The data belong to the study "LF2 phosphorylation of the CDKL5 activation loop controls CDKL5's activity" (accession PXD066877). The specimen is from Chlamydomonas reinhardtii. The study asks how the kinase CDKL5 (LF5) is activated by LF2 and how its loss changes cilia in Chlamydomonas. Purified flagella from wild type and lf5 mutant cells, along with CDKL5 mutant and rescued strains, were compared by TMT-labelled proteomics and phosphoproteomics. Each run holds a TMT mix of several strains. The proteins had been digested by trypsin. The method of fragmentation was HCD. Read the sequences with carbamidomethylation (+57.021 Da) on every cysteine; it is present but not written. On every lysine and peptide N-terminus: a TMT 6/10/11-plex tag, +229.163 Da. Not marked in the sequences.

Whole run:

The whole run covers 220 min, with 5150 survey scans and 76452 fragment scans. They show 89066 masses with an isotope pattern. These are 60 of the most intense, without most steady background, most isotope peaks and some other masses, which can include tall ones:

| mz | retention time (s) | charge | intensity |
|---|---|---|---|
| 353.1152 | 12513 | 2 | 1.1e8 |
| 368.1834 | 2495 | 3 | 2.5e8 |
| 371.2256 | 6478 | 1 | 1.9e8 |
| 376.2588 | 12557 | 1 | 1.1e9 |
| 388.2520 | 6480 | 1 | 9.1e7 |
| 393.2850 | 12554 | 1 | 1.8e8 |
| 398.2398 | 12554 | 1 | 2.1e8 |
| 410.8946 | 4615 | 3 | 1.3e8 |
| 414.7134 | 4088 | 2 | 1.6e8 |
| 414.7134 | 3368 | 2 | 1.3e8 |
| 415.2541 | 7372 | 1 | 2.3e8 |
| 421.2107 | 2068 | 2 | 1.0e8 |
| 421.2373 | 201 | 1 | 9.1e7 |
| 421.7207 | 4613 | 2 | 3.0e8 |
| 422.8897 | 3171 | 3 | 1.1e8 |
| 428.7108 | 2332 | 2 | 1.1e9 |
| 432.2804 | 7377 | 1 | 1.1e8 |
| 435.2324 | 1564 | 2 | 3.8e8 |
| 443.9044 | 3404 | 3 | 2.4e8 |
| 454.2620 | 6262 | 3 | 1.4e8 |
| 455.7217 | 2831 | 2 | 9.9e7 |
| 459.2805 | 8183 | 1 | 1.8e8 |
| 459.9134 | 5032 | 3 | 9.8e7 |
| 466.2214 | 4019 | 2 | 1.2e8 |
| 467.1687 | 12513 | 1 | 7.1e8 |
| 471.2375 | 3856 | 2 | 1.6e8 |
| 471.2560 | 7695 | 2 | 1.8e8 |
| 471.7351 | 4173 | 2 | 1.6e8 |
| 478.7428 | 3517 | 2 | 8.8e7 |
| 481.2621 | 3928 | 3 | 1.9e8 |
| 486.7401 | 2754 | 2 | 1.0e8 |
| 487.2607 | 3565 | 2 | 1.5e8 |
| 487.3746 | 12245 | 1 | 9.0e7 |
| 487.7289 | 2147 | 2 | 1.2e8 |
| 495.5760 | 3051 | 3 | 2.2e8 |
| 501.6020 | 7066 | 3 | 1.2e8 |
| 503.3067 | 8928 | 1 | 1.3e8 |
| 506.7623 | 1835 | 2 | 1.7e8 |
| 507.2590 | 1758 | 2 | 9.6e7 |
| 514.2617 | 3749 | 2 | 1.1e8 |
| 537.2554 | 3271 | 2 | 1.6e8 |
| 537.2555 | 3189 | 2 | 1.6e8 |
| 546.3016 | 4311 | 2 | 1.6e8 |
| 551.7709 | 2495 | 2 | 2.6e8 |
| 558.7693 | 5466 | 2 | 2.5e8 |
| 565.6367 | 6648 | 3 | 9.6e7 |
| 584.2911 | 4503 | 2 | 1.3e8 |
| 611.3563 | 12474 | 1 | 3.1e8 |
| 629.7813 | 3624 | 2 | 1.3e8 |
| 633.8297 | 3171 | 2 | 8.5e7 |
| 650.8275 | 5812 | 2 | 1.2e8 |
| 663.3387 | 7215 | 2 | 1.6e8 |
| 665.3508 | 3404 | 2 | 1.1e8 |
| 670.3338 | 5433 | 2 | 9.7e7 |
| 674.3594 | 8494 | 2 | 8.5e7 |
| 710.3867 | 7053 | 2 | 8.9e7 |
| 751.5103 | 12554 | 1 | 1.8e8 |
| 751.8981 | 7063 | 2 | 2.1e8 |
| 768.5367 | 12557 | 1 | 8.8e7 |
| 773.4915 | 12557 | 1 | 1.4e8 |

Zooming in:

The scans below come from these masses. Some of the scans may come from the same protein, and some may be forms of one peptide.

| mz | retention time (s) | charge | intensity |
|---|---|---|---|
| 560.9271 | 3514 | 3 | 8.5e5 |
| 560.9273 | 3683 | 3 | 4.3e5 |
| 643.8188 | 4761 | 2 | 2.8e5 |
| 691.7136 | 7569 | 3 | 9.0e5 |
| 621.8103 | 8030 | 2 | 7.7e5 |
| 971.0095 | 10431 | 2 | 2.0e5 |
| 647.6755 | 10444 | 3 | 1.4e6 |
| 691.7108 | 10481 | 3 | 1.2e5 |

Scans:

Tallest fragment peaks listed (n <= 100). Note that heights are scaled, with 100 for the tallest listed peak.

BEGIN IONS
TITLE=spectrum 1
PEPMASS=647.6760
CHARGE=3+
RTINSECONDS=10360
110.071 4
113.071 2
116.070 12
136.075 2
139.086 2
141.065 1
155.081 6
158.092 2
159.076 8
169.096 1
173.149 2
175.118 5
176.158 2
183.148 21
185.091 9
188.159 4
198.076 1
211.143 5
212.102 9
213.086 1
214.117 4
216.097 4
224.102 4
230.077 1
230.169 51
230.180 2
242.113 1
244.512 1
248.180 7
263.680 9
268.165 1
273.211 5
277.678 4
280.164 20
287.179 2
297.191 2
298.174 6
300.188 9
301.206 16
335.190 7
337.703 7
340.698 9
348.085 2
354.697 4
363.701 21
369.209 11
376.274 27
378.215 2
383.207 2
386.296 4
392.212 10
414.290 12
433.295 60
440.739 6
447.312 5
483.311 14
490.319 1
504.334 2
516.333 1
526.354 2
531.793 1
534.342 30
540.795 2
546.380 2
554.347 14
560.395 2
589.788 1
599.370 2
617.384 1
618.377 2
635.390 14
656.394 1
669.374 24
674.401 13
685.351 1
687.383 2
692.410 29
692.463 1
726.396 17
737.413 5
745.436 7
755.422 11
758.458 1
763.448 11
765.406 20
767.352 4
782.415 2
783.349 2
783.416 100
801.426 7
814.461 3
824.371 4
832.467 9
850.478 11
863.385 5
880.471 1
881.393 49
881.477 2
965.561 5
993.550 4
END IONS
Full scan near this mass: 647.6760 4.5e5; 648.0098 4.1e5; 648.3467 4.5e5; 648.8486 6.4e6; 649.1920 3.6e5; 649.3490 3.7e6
Candidates, best first:
1) AIS(+79.97)ADGGPLSAGTTGK | 0.99
Source protein: Uncharacterized protein (CHLRE_03g156700v5, A0A2K3DW27)
Peak assignments: 783.416: b7-H3PO4+; 433.295: y2+; 230.169: whole tag; 881.393: b7+; 534.342: y3+; 692.410: y5+; 376.274: y1+; 669.374: b5-H3PO4+; 183.148: PL-CO internal; 280.164: PLS-H2O internal; 726.396: b6-H3PO4+; 301.206: b1+; 635.390: y4+; 554.347: b4-H3PO4+; 483.311: b3-H3PO4+; 674.401: y5-H2O+; 414.290: b2+; 369.209: PLSA internal; 763.448: y6+; 850.478: y7+; 832.467: y7-H2O+; 212.102: GGP internal; 159.076: SA internal; 337.703: y5-H2O++; 745.436: y6-H2O+; 298.174: PLS internal; 155.081: GP internal; 273.211: a1+; 863.385: b7-H2O+; 211.143: PL internal; 767.352: b5+; 386.296: a2+; 824.371: b6+; 993.550: b9-H3PO4+; 216.097: SAG internal; 617.384: y4-H2O+; 230.077: DGG internal; 880.471: b8-H3PO4+; 141.065: SA-H2O internal; 268.165: GPL internal; 516.333: y3-H2O+

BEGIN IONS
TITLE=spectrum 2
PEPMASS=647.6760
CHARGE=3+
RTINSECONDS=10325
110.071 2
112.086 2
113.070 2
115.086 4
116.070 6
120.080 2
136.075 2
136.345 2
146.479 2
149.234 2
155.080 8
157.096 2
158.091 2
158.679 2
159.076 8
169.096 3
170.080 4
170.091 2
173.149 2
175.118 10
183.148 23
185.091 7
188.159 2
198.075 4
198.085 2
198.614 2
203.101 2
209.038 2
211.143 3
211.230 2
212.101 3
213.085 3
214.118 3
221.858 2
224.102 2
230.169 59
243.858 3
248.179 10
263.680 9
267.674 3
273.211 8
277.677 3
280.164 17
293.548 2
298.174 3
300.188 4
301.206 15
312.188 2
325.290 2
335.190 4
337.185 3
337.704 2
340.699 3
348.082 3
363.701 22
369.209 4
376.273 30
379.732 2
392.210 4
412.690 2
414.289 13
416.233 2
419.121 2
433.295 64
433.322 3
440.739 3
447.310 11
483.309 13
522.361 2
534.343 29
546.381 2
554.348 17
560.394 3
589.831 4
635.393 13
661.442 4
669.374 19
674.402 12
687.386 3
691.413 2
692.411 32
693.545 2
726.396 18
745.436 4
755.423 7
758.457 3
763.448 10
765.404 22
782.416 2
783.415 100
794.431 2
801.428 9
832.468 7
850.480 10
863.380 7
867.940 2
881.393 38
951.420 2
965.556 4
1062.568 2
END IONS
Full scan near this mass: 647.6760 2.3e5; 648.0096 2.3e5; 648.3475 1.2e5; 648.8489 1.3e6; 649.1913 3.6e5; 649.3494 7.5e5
Same precursor as scan 1. The peaks in common include that scan's b7+, y1+, y2+, y3+, y4+, y5+, y6+ and y7+.
Candidates, best first:
1) AIS(+79.97)ADGGPLSAGTTGK | 0.99
Source protein: Uncharacterized protein (CHLRE_03g156700v5, A0A2K3DW27)
Peak assignments: 783.415: b7-H3PO4+; 433.295: y2+; 230.169: whole tag; 881.393: b7+; 692.411: y5+; 376.273: y1+; 534.343: y3+; 183.148: PL-CO internal; 669.374: b5-H3PO4+; 726.396: b6-H3PO4+; 554.348: b4-H3PO4+; 280.164: PLS-H2O internal; 301.206: b1+; 635.393: y4+; 483.309: b3-H3PO4+; 414.289: b2+; 674.402: y5-H2O+; 763.448: y6+; 850.480: y7+; 159.076: SA internal; 273.211: a1+; 155.080: GP internal; 832.468: y7-H2O+; 863.380: b7-H2O+; 185.091: TT-H2O internal; 369.209: PLSA internal; 745.436: y6-H2O+; 211.143: PL internal; 267.674: y3++; 298.174: PLS internal; 212.101: GGP internal; 337.704: y5-H2O++; 203.101: TT internal

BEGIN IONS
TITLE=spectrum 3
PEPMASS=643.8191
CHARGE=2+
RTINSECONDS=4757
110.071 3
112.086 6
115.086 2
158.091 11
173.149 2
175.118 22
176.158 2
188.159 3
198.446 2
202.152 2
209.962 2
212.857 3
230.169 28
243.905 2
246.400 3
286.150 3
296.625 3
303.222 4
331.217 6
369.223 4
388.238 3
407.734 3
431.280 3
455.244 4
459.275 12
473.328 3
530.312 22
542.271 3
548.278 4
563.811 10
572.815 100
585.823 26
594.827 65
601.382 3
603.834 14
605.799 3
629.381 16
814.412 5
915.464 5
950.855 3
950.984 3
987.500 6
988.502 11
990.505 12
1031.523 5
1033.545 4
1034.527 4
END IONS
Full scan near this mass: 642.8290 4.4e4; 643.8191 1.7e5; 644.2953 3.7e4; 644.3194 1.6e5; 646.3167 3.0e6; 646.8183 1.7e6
Candidates, best first:
1) TGAAVTS(+79.97)SAGR | 0.50
2) TGAAVTSS(+79.97)AGR | 0.30
3) TGAAVT(+79.97)SSAGR | 0.20
Localization is not certain.
Source protein: Uncharacterized protein (CHLRE_03g156700v5, A0A2K3DW27)
Peak assignments (best match): 594.827: p-H3PO4++; 230.169: whole tag; 530.312: b4+; 175.118: y1+; 629.381: b5+; 459.275: b3+; 158.091: y1-NH3+; 331.217: b1+; 112.086: imm(R-NH3); 303.222: a1+; 431.280: a3+; 601.382: a5+; 286.150: y3-NH3+; 388.238: b2+

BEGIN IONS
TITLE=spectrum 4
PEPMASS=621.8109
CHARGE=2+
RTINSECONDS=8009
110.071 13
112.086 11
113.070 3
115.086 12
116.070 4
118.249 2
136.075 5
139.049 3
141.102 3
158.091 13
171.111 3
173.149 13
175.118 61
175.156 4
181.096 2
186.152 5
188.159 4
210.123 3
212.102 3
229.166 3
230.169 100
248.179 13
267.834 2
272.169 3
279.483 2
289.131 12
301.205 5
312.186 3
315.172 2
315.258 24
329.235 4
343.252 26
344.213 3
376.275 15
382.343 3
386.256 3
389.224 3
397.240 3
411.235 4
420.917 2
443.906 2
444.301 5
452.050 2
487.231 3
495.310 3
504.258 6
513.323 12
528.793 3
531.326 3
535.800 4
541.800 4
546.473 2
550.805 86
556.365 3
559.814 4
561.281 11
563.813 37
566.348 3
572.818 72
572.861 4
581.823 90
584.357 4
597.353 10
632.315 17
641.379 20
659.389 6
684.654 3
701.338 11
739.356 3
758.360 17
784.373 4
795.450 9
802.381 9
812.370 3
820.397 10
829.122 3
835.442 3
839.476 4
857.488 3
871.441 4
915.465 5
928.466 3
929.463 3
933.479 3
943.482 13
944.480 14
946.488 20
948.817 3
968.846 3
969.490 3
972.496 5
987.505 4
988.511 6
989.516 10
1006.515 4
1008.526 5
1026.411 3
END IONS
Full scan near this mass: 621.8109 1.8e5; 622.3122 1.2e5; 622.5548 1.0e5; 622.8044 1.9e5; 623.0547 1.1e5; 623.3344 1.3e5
Candidates, best first:
1) ITS(+79.97)AGPTMR | 0.99
Source protein: Uncharacterized protein (CHLRE_03g156700v5, A0A2K3DW27)
Peak assignments: 230.169: whole tag; 572.818: p-H3PO4++; 175.118: y1+; 343.252: b1+; 315.258: a1+; 641.379: b5-H3PO4+; 632.315: y6+; 158.091: y1-NH3+; 513.323: b3-H3PO4+; 289.131: y2-NH3+; 112.086: imm(R-NH3); 701.338: y7-H3PO4+; 561.281: y5+; 802.381: y8-H3PO4+; 504.258: y4+; 444.301: b2+; 839.476: b7-H3PO4+; 584.357: b4-H3PO4+; 487.231: y4-NH3+; 739.356: b5+

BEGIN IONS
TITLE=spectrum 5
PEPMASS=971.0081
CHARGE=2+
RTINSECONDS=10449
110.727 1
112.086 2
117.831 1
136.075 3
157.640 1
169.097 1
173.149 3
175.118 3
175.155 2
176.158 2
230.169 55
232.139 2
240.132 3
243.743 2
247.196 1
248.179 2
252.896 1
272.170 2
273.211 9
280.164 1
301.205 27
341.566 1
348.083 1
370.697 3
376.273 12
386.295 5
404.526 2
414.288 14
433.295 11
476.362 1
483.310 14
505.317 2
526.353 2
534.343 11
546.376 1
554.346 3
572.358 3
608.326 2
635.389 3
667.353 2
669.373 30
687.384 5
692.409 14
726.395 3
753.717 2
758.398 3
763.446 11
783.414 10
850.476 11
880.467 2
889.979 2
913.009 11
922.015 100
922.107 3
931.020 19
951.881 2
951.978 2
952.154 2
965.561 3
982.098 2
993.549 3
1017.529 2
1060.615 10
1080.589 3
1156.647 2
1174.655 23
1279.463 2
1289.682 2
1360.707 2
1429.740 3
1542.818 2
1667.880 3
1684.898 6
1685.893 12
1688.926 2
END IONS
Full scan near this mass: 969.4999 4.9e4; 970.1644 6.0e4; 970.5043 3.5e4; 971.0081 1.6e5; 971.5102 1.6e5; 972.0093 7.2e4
Same neutral mass as scan 1, at another charge. Recurring here: that scan's b2+, y1+, y2+, y3+, y4+, y5+, y6+ and y7+.
Candidates, best first:
1) AIS(+79.97)ADGGPLSAGTTGK | 0.99
Source protein: Uncharacterized protein (CHLRE_03g156700v5, A0A2K3DW27)
Peak assignments: 922.015: p-H3PO4++; 230.169: whole tag; 669.373: b5-H3PO4+; 301.205: b1+; 1174.655: y11+; 692.409: y5+; 414.288: b2+; 483.310: b3-H3PO4+; 376.273: y1+; 433.295: y2+; 763.446: y6+; 850.476: y7+; 534.343: y3+; 1060.615: y9+; 783.414: b7-H3PO4+; 273.211: a1+; 386.295: a2+; 554.346: b4-H3PO4+; 1080.589: b10-H3PO4+; 1429.740: y14-H3PO4+; 635.389: y4+; 993.549: b9-H3PO4+; 726.395: b6-H3PO4+; 1542.818: y15-H3PO4+; 880.467: b8-H3PO4+; 1360.707: y13+; 1289.682: y12+; 1156.647: y11-H2O+

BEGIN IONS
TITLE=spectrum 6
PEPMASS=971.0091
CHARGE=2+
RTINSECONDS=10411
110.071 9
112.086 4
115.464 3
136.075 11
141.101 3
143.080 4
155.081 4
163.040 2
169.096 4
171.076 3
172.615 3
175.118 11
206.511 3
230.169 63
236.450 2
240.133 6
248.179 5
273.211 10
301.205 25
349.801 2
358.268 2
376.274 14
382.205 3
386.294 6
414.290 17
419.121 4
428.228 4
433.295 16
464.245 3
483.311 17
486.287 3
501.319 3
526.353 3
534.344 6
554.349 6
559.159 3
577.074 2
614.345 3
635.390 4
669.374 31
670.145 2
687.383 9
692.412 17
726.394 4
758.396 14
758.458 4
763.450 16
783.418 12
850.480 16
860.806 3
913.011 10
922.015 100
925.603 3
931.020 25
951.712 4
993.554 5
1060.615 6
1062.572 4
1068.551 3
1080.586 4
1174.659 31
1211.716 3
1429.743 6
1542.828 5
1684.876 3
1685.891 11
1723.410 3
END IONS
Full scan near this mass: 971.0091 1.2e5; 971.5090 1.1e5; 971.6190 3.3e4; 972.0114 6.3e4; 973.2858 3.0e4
Same precursor as scan 5. Shared peaks include scan 5's y2+, y3+, y4+, y5+, y6+, y7+, y9+ and y11+.
Candidates, best first:
1) AIS(+79.97)ADGGPLSAGTTGK | 0.99
Source protein: Uncharacterized protein (CHLRE_03g156700v5, A0A2K3DW27)
Peak assignments: 922.015: p-H3PO4++; 230.169: whole tag; 1174.659: y11+; 669.374: b5-H3PO4+; 301.205: b1+; 692.412: y5+; 483.311: b3-H3PO4+; 414.290: b2+; 433.295: y2+; 850.480: y7+; 763.450: y6+; 376.274: y1+; 783.418: b7-H3PO4+; 273.211: a1+; 534.344: y3+; 386.294: a2+; 554.349: b4-H3PO4+; 1429.743: y14-H3PO4+; 1060.615: y9+; 993.554: b9-H3PO4+; 1542.828: y15-H3PO4+; 635.390: y4+; 726.394: b6-H3PO4+; 1080.586: b10-H3PO4+; 155.081: GP internal

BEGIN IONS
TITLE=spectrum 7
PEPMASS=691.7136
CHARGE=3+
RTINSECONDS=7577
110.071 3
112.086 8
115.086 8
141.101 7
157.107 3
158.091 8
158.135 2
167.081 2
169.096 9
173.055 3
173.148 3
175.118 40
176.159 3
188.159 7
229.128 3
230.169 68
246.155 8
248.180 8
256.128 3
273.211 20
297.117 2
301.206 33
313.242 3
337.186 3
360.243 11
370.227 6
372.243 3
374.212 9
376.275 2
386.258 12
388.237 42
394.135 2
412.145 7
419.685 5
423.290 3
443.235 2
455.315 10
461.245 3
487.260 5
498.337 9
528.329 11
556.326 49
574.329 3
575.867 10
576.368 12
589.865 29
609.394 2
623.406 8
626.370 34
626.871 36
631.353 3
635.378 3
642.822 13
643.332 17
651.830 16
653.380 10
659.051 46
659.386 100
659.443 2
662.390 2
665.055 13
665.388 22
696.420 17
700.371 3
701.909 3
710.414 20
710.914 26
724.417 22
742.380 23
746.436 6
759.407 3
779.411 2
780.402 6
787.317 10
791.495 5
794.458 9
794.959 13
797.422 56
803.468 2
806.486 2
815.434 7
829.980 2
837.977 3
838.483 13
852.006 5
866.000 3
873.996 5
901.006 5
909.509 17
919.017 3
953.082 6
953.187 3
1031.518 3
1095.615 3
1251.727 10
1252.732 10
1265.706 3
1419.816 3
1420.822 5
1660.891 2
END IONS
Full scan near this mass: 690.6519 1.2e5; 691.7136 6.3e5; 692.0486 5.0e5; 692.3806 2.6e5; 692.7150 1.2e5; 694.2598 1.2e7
Candidates, best first:
1) ASPAPAPKPGS(+79.97)ISGAAR | 0.99
Source protein: Uncharacterized protein (CHLRE_03g156700v5, A0A2K3DW27)
Peak assignments: 659.386: p-H3PO4+++ 13C; 230.169: whole tag; 797.422: y9-H3PO4+; 556.326: b4+; 659.051: p-H3PO4+++; 388.237: b2+; 175.118: y1+; 626.871: y11-H3PO4++ 13C; 626.370: y11-H3PO4++; 301.206: b1+; 589.865: b8++; 710.914: y13-H3PO4++ 13C; 724.417: b6+; 710.414: y13-H3PO4++; 273.211: a1+; 696.420: a6+; 794.959: y15-H3PO4++ 13C; 360.243: a2+; 528.329: a4+; 653.380: b5+; 455.315: PK internal; 1252.732: y11-H3PO4+ 13C; 1251.727: y11-H3PO4+; 794.458: y15-H3PO4++; 374.212: y4+; 169.096: PA internal; 112.086: imm(R-NH3); 246.155: y2+; 158.091: y1-NH3+; 623.406: PAPK internal; 141.101: PA-CO internal; 370.227: b2-H2O+; 791.495: PAPAPK internal; 337.186: PAPA internal; 256.128: SPA internal; 759.407: y13++; 700.371: y8-H3PO4+; 461.245: y5+; 837.977: y16-H3PO4++; 229.128: y2-NH3+; 574.329: y6+; 157.107: y1-H2O+; 1419.816: y13-H3PO4+; 443.235: y5-H2O+; 829.980: b14-H3PO4++

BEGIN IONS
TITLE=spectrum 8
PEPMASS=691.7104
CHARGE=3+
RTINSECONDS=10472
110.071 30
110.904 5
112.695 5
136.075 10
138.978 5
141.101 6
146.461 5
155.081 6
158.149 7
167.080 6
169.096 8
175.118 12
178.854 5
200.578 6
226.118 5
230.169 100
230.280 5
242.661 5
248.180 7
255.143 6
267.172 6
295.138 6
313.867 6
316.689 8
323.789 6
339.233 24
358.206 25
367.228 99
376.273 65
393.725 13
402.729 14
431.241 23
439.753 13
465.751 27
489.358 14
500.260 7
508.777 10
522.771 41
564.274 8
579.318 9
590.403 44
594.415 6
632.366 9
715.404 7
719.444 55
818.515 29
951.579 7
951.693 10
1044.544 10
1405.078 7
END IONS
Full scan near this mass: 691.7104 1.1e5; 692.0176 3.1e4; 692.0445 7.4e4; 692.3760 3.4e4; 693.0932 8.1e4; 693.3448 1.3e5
Candidates, best first:
1) HPPAT(+79.97)AGSNLVETIK | 0.55
2) HPPATAGS(+79.97)NLVETIK | 0.45
Localization is not certain.
Source protein: non-specific serine/threonine protein kinase (CHLRE_12g560350v5, A0A2K3D5H6)
Peak assignments (best match): 230.169: whole tag; 367.228: b1+; 376.273: y1+; 719.444: y4+; 590.403: y3+; 522.771: b9-H3PO4++; 110.071: imm(H); 818.515: y5+; 465.751: b8-H3PO4++; 358.206: b5-H3PO4++; 339.233: a1+; 489.358: y2+; 393.725: b6-H3PO4++; 1044.544: b9-H3PO4+; 579.318: b10-H3PO4++; 632.366: b4+; 169.096: PA internal; 316.689: b4++; 715.404: b5-H3PO4+; 141.101: PA-CO internal

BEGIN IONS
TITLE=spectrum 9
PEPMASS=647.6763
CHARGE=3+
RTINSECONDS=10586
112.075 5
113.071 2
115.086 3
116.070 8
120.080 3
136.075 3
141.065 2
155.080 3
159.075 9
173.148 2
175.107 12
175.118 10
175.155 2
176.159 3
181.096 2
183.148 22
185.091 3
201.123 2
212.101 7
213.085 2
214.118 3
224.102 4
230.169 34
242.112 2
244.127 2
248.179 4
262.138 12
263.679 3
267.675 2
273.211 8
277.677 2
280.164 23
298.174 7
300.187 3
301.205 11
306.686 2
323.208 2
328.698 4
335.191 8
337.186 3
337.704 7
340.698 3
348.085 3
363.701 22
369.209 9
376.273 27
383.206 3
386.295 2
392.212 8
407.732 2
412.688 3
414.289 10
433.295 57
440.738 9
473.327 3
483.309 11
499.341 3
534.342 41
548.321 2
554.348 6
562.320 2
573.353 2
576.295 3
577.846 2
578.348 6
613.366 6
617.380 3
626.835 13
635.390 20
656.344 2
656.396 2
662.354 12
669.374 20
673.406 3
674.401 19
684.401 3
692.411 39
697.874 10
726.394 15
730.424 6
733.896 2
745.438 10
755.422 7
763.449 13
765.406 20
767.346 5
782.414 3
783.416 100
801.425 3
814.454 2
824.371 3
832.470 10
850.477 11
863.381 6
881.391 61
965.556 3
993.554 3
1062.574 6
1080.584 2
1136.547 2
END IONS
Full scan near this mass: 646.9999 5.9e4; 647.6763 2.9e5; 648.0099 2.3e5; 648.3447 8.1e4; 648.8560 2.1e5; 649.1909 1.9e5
The same precursor as scan 1, but 4 min later. Shared peaks include scan 1's b7+, y1+, y2+, y3+, y4+, y5+, y6+ and y7+.
Candidates, best first:
1) AIS(+79.97)ADGGPLSAGTTGK | 0.99
Source protein: Uncharacterized protein (CHLRE_03g156700v5, A0A2K3DW27)
Peak assignments: 783.416: b7-H3PO4+; 881.391: b7+; 433.295: y2+; 534.342: y3+; 692.411: y5+; 230.169: whole tag; 376.273: y1+; 280.164: PLS-H2O internal; 669.374: b5-H3PO4+; 635.390: y4+; 674.401: y5-H2O+; 726.394: b6-H3PO4+; 763.449: y6+; 483.309: b3-H3PO4+; 850.477: y7+; 301.205: b1+; 745.438: y6-H2O+; 414.289: b2+; 832.470: y7-H2O+; 369.209: PLSA internal; 159.075: SA internal; 273.211: a1+; 298.174: PLS internal; 212.101: GGP internal; 337.704: y5-H2O++; 863.381: b7-H2O+; 554.348: b4-H3PO4+; 767.346: b5+; 155.080: GP internal; 993.554: b9-H3PO4+; 617.380: y4-H2O+; 824.371: b6+; 1080.584: b10-H3PO4+; 201.123: LS internal; 267.675: y3++; 141.065: SA-H2O internal; 386.295: a2+

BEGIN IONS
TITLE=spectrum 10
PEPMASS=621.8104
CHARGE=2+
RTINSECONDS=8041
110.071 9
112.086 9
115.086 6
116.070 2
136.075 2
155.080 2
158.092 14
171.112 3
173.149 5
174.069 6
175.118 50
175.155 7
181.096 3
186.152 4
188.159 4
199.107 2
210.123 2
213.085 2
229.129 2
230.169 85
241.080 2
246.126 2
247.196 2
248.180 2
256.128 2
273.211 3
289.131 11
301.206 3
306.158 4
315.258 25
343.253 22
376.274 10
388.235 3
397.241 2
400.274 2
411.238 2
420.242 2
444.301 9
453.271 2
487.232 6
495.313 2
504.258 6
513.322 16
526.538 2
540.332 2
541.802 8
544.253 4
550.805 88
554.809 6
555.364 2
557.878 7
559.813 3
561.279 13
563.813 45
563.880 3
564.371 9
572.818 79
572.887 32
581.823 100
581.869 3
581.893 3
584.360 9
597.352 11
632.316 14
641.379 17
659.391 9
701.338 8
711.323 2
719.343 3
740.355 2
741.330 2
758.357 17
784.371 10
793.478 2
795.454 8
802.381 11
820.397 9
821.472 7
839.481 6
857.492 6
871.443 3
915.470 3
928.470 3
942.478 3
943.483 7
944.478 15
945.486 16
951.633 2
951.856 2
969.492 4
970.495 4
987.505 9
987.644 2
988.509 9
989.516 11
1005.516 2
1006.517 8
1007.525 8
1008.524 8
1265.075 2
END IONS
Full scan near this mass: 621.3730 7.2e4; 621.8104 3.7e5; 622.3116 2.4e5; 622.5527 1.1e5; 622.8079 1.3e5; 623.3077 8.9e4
The same precursor as scan 4. Recurring here: scan 4's b1+, b2+, y1+, y4+, y5+ and y6+.
Candidates, best first:
1) ITS(+79.97)AGPTMR | 0.98
Source protein: Uncharacterized protein (CHLRE_03g156700v5, A0A2K3DW27)
Peak assignments: 230.169: whole tag; 572.818: p-H3PO4++; 175.118: y1+; 315.258: a1+; 343.253: b1+; 641.379: b5-H3PO4+; 513.322: b3-H3PO4+; 632.316: y6+; 158.092: y1-NH3+; 561.279: y5+; 289.131: y2-NH3+; 802.381: y8-H3PO4+; 112.086: imm(R-NH3); 584.360: b4-H3PO4+; 444.301: b2+; 701.338: y7-H3PO4+; 504.258: y4+; 839.481: b7-H3PO4+; 487.232: y4-NH3+; 544.253: y5-NH3+; 306.158: y2+; 256.128: GPT internal

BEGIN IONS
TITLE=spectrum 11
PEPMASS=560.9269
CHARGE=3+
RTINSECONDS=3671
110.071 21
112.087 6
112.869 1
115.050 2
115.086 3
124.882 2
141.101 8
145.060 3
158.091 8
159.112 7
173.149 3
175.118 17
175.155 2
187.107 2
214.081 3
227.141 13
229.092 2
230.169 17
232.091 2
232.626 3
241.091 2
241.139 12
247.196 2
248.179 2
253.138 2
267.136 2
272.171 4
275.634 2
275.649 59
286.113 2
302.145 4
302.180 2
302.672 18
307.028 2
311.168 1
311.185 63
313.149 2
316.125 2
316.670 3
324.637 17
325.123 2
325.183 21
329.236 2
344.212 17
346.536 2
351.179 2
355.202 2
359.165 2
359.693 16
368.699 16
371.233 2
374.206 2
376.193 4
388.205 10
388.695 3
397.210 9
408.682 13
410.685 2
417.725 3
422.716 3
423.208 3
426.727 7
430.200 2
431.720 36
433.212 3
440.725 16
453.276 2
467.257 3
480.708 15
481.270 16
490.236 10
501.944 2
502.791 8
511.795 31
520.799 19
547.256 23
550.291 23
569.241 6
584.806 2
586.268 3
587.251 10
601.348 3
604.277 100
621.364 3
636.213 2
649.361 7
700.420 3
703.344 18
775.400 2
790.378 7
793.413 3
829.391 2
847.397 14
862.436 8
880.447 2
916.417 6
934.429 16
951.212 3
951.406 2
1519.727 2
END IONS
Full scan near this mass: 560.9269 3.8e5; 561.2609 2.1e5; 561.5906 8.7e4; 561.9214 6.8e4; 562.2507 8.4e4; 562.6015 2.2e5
Candidates, best first:
1) NHS(+79.97)VSGSVGGGGGGSR | 0.99
Source protein: Uncharacterized protein (CHLRE_10g432770v5, A0A2K3D9Z2)
Peak assignments: 604.277: y8+; 275.649: b3-H3PO4++; 550.291: b3-H3PO4+; 547.256: y7+; 110.071: imm(H); 325.183: b4-H3PO4++; 703.344: y9+; 324.637: b3++; 344.212: b1+; 175.118: y1+; 230.169: whole tag; 934.429: y12+; 440.725: b7-H3PO4++; 368.699: b5-H3PO4++; 481.270: b2+; 480.708: b7-H2O++; 847.397: y11+; 408.682: b5-H2O++; 241.139: b2++; 490.236: y6+; 587.251: y8-NH3+; 397.210: b6-H3PO4++; 158.091: y1-NH3+; 790.378: y10+; 649.361: b4-H3PO4+; 159.112: VS-CO internal; 916.417: y12-H2O+; 112.087: imm(R-NH3); 302.145: y3-NH3+; 376.193: y4+; 433.212: y5+; 214.081: SGS-H2O internal; 793.413: b6-H3PO4+; 145.060: SG internal; 586.268: y8-H2O+; 232.626: b2-NH3++; 453.276: a2+; 232.091: SGS internal; 316.125: b3-NH3++; 115.050: GG internal; 359.165: y4-NH3+; 880.447: b7-H3PO4+; 829.391: y11-H2O+; 229.092: GGGG internal; 187.107: VS internal

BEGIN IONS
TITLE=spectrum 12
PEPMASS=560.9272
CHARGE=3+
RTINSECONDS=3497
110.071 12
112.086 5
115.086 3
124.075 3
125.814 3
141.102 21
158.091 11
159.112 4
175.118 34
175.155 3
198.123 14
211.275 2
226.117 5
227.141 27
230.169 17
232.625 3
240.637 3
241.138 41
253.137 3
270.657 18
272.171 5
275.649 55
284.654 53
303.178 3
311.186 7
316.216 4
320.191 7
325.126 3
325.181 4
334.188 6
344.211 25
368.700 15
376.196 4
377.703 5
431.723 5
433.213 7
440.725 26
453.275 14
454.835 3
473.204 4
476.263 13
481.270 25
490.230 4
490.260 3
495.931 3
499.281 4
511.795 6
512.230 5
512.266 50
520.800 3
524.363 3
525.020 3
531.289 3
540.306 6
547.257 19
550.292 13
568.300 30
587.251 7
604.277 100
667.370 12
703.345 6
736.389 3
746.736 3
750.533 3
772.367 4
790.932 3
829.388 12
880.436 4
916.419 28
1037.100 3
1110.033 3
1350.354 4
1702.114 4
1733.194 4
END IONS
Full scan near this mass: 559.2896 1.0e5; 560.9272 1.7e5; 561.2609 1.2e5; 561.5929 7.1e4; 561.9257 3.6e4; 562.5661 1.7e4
Same precursor as scan 11, but 3 min earlier. A modification may sit on another residue here, which would move the fragments between the two sites. Shared peaks include scan 11's b2++, y1+, y4+, y5+, y6+, y7+, y8+ and y9+.
Candidates, best first:
1) NHSVSGS(+79.97)VGGGGGGSR | 0.95
2) NHSVS(+79.97)GSVGGGGGGSR | 0.05
Localization is not certain.
Source protein: Uncharacterized protein (CHLRE_10g432770v5, A0A2K3D9Z2)
Peak assignments (best match): 604.277: y8+; 275.649: b3-H2O++; 284.654: b3++; 241.138: b2++; 175.118: y1+; 568.300: b3+; 916.419: y12-H3PO4+; 440.725: b7-H3PO4++; 344.211: b1+; 481.270: b2+; 547.257: y7+; 230.169: whole tag; 368.700: b5-H2O++; 453.275: a2+; 550.292: b3-H2O+; 667.370: b4+; 110.071: imm(H); 829.388: y11-H3PO4+; 158.091: y1-NH3+; 433.213: y5+; 587.251: y8-NH3+; 334.188: b4++; 540.306: a3+; 703.345: y9+; 377.703: b5++; 112.086: imm(R-NH3); 316.216: a1+; 490.230: y6+; 376.196: y4+; 325.181: b4-H2O++; 473.204: y6-NH3+; 880.436: b7-H3PO4+; 772.367: y10-H3PO4+; 490.260: b8-H3PO4++; 232.625: b2-NH3++; 736.389: b5-H2O+

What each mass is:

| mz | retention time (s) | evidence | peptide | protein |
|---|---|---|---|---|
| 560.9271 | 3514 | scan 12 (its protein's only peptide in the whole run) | NHSVSGS(+79.97)VGGGGGGSR (site uncertain) | Uncharacterized protein (A0A2K3D9Z2) (rests on one peptide) |
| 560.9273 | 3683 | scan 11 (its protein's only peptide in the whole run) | NHS(+79.97)VSGSVGGGGGGSR | Uncharacterized protein (A0A2K3D9Z2) (rests on one peptide) |
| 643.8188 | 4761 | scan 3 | TGAAVTS(+79.97)SAGR (site uncertain) | Uncharacterized protein (A0A2K3DW27) |
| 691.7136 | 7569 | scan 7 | ASPAPAPKPGS(+79.97)ISGAAR | Uncharacterized protein (A0A2K3DW27) |
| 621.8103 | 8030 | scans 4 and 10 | ITS(+79.97)AGPTMR | Uncharacterized protein (A0A2K3DW27) |
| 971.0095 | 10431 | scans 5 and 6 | AIS(+79.97)ADGGPLSAGTTGK | Uncharacterized protein (A0A2K3DW27) |
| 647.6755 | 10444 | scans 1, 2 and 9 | AIS(+79.97)ADGGPLSAGTTGK | Uncharacterized protein (A0A2K3DW27) |
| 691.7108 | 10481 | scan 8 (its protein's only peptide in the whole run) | HPPAT(+79.97)AGSNLVETIK (site uncertain) | non-specific serine/threonine protein kinase (A0A2K3D5H6) (rests on one peptide) |

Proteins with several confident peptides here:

- Scans 1, 2, 3, 4, 5, 6, 7, 9 and 10: 4 peptides of Uncharacterized protein (CHLRE_03g156700v5, A0A2K3DW27). These scans cover residues 1394-1413, 1460-1475 and 1510-1526 of its 1755 residues.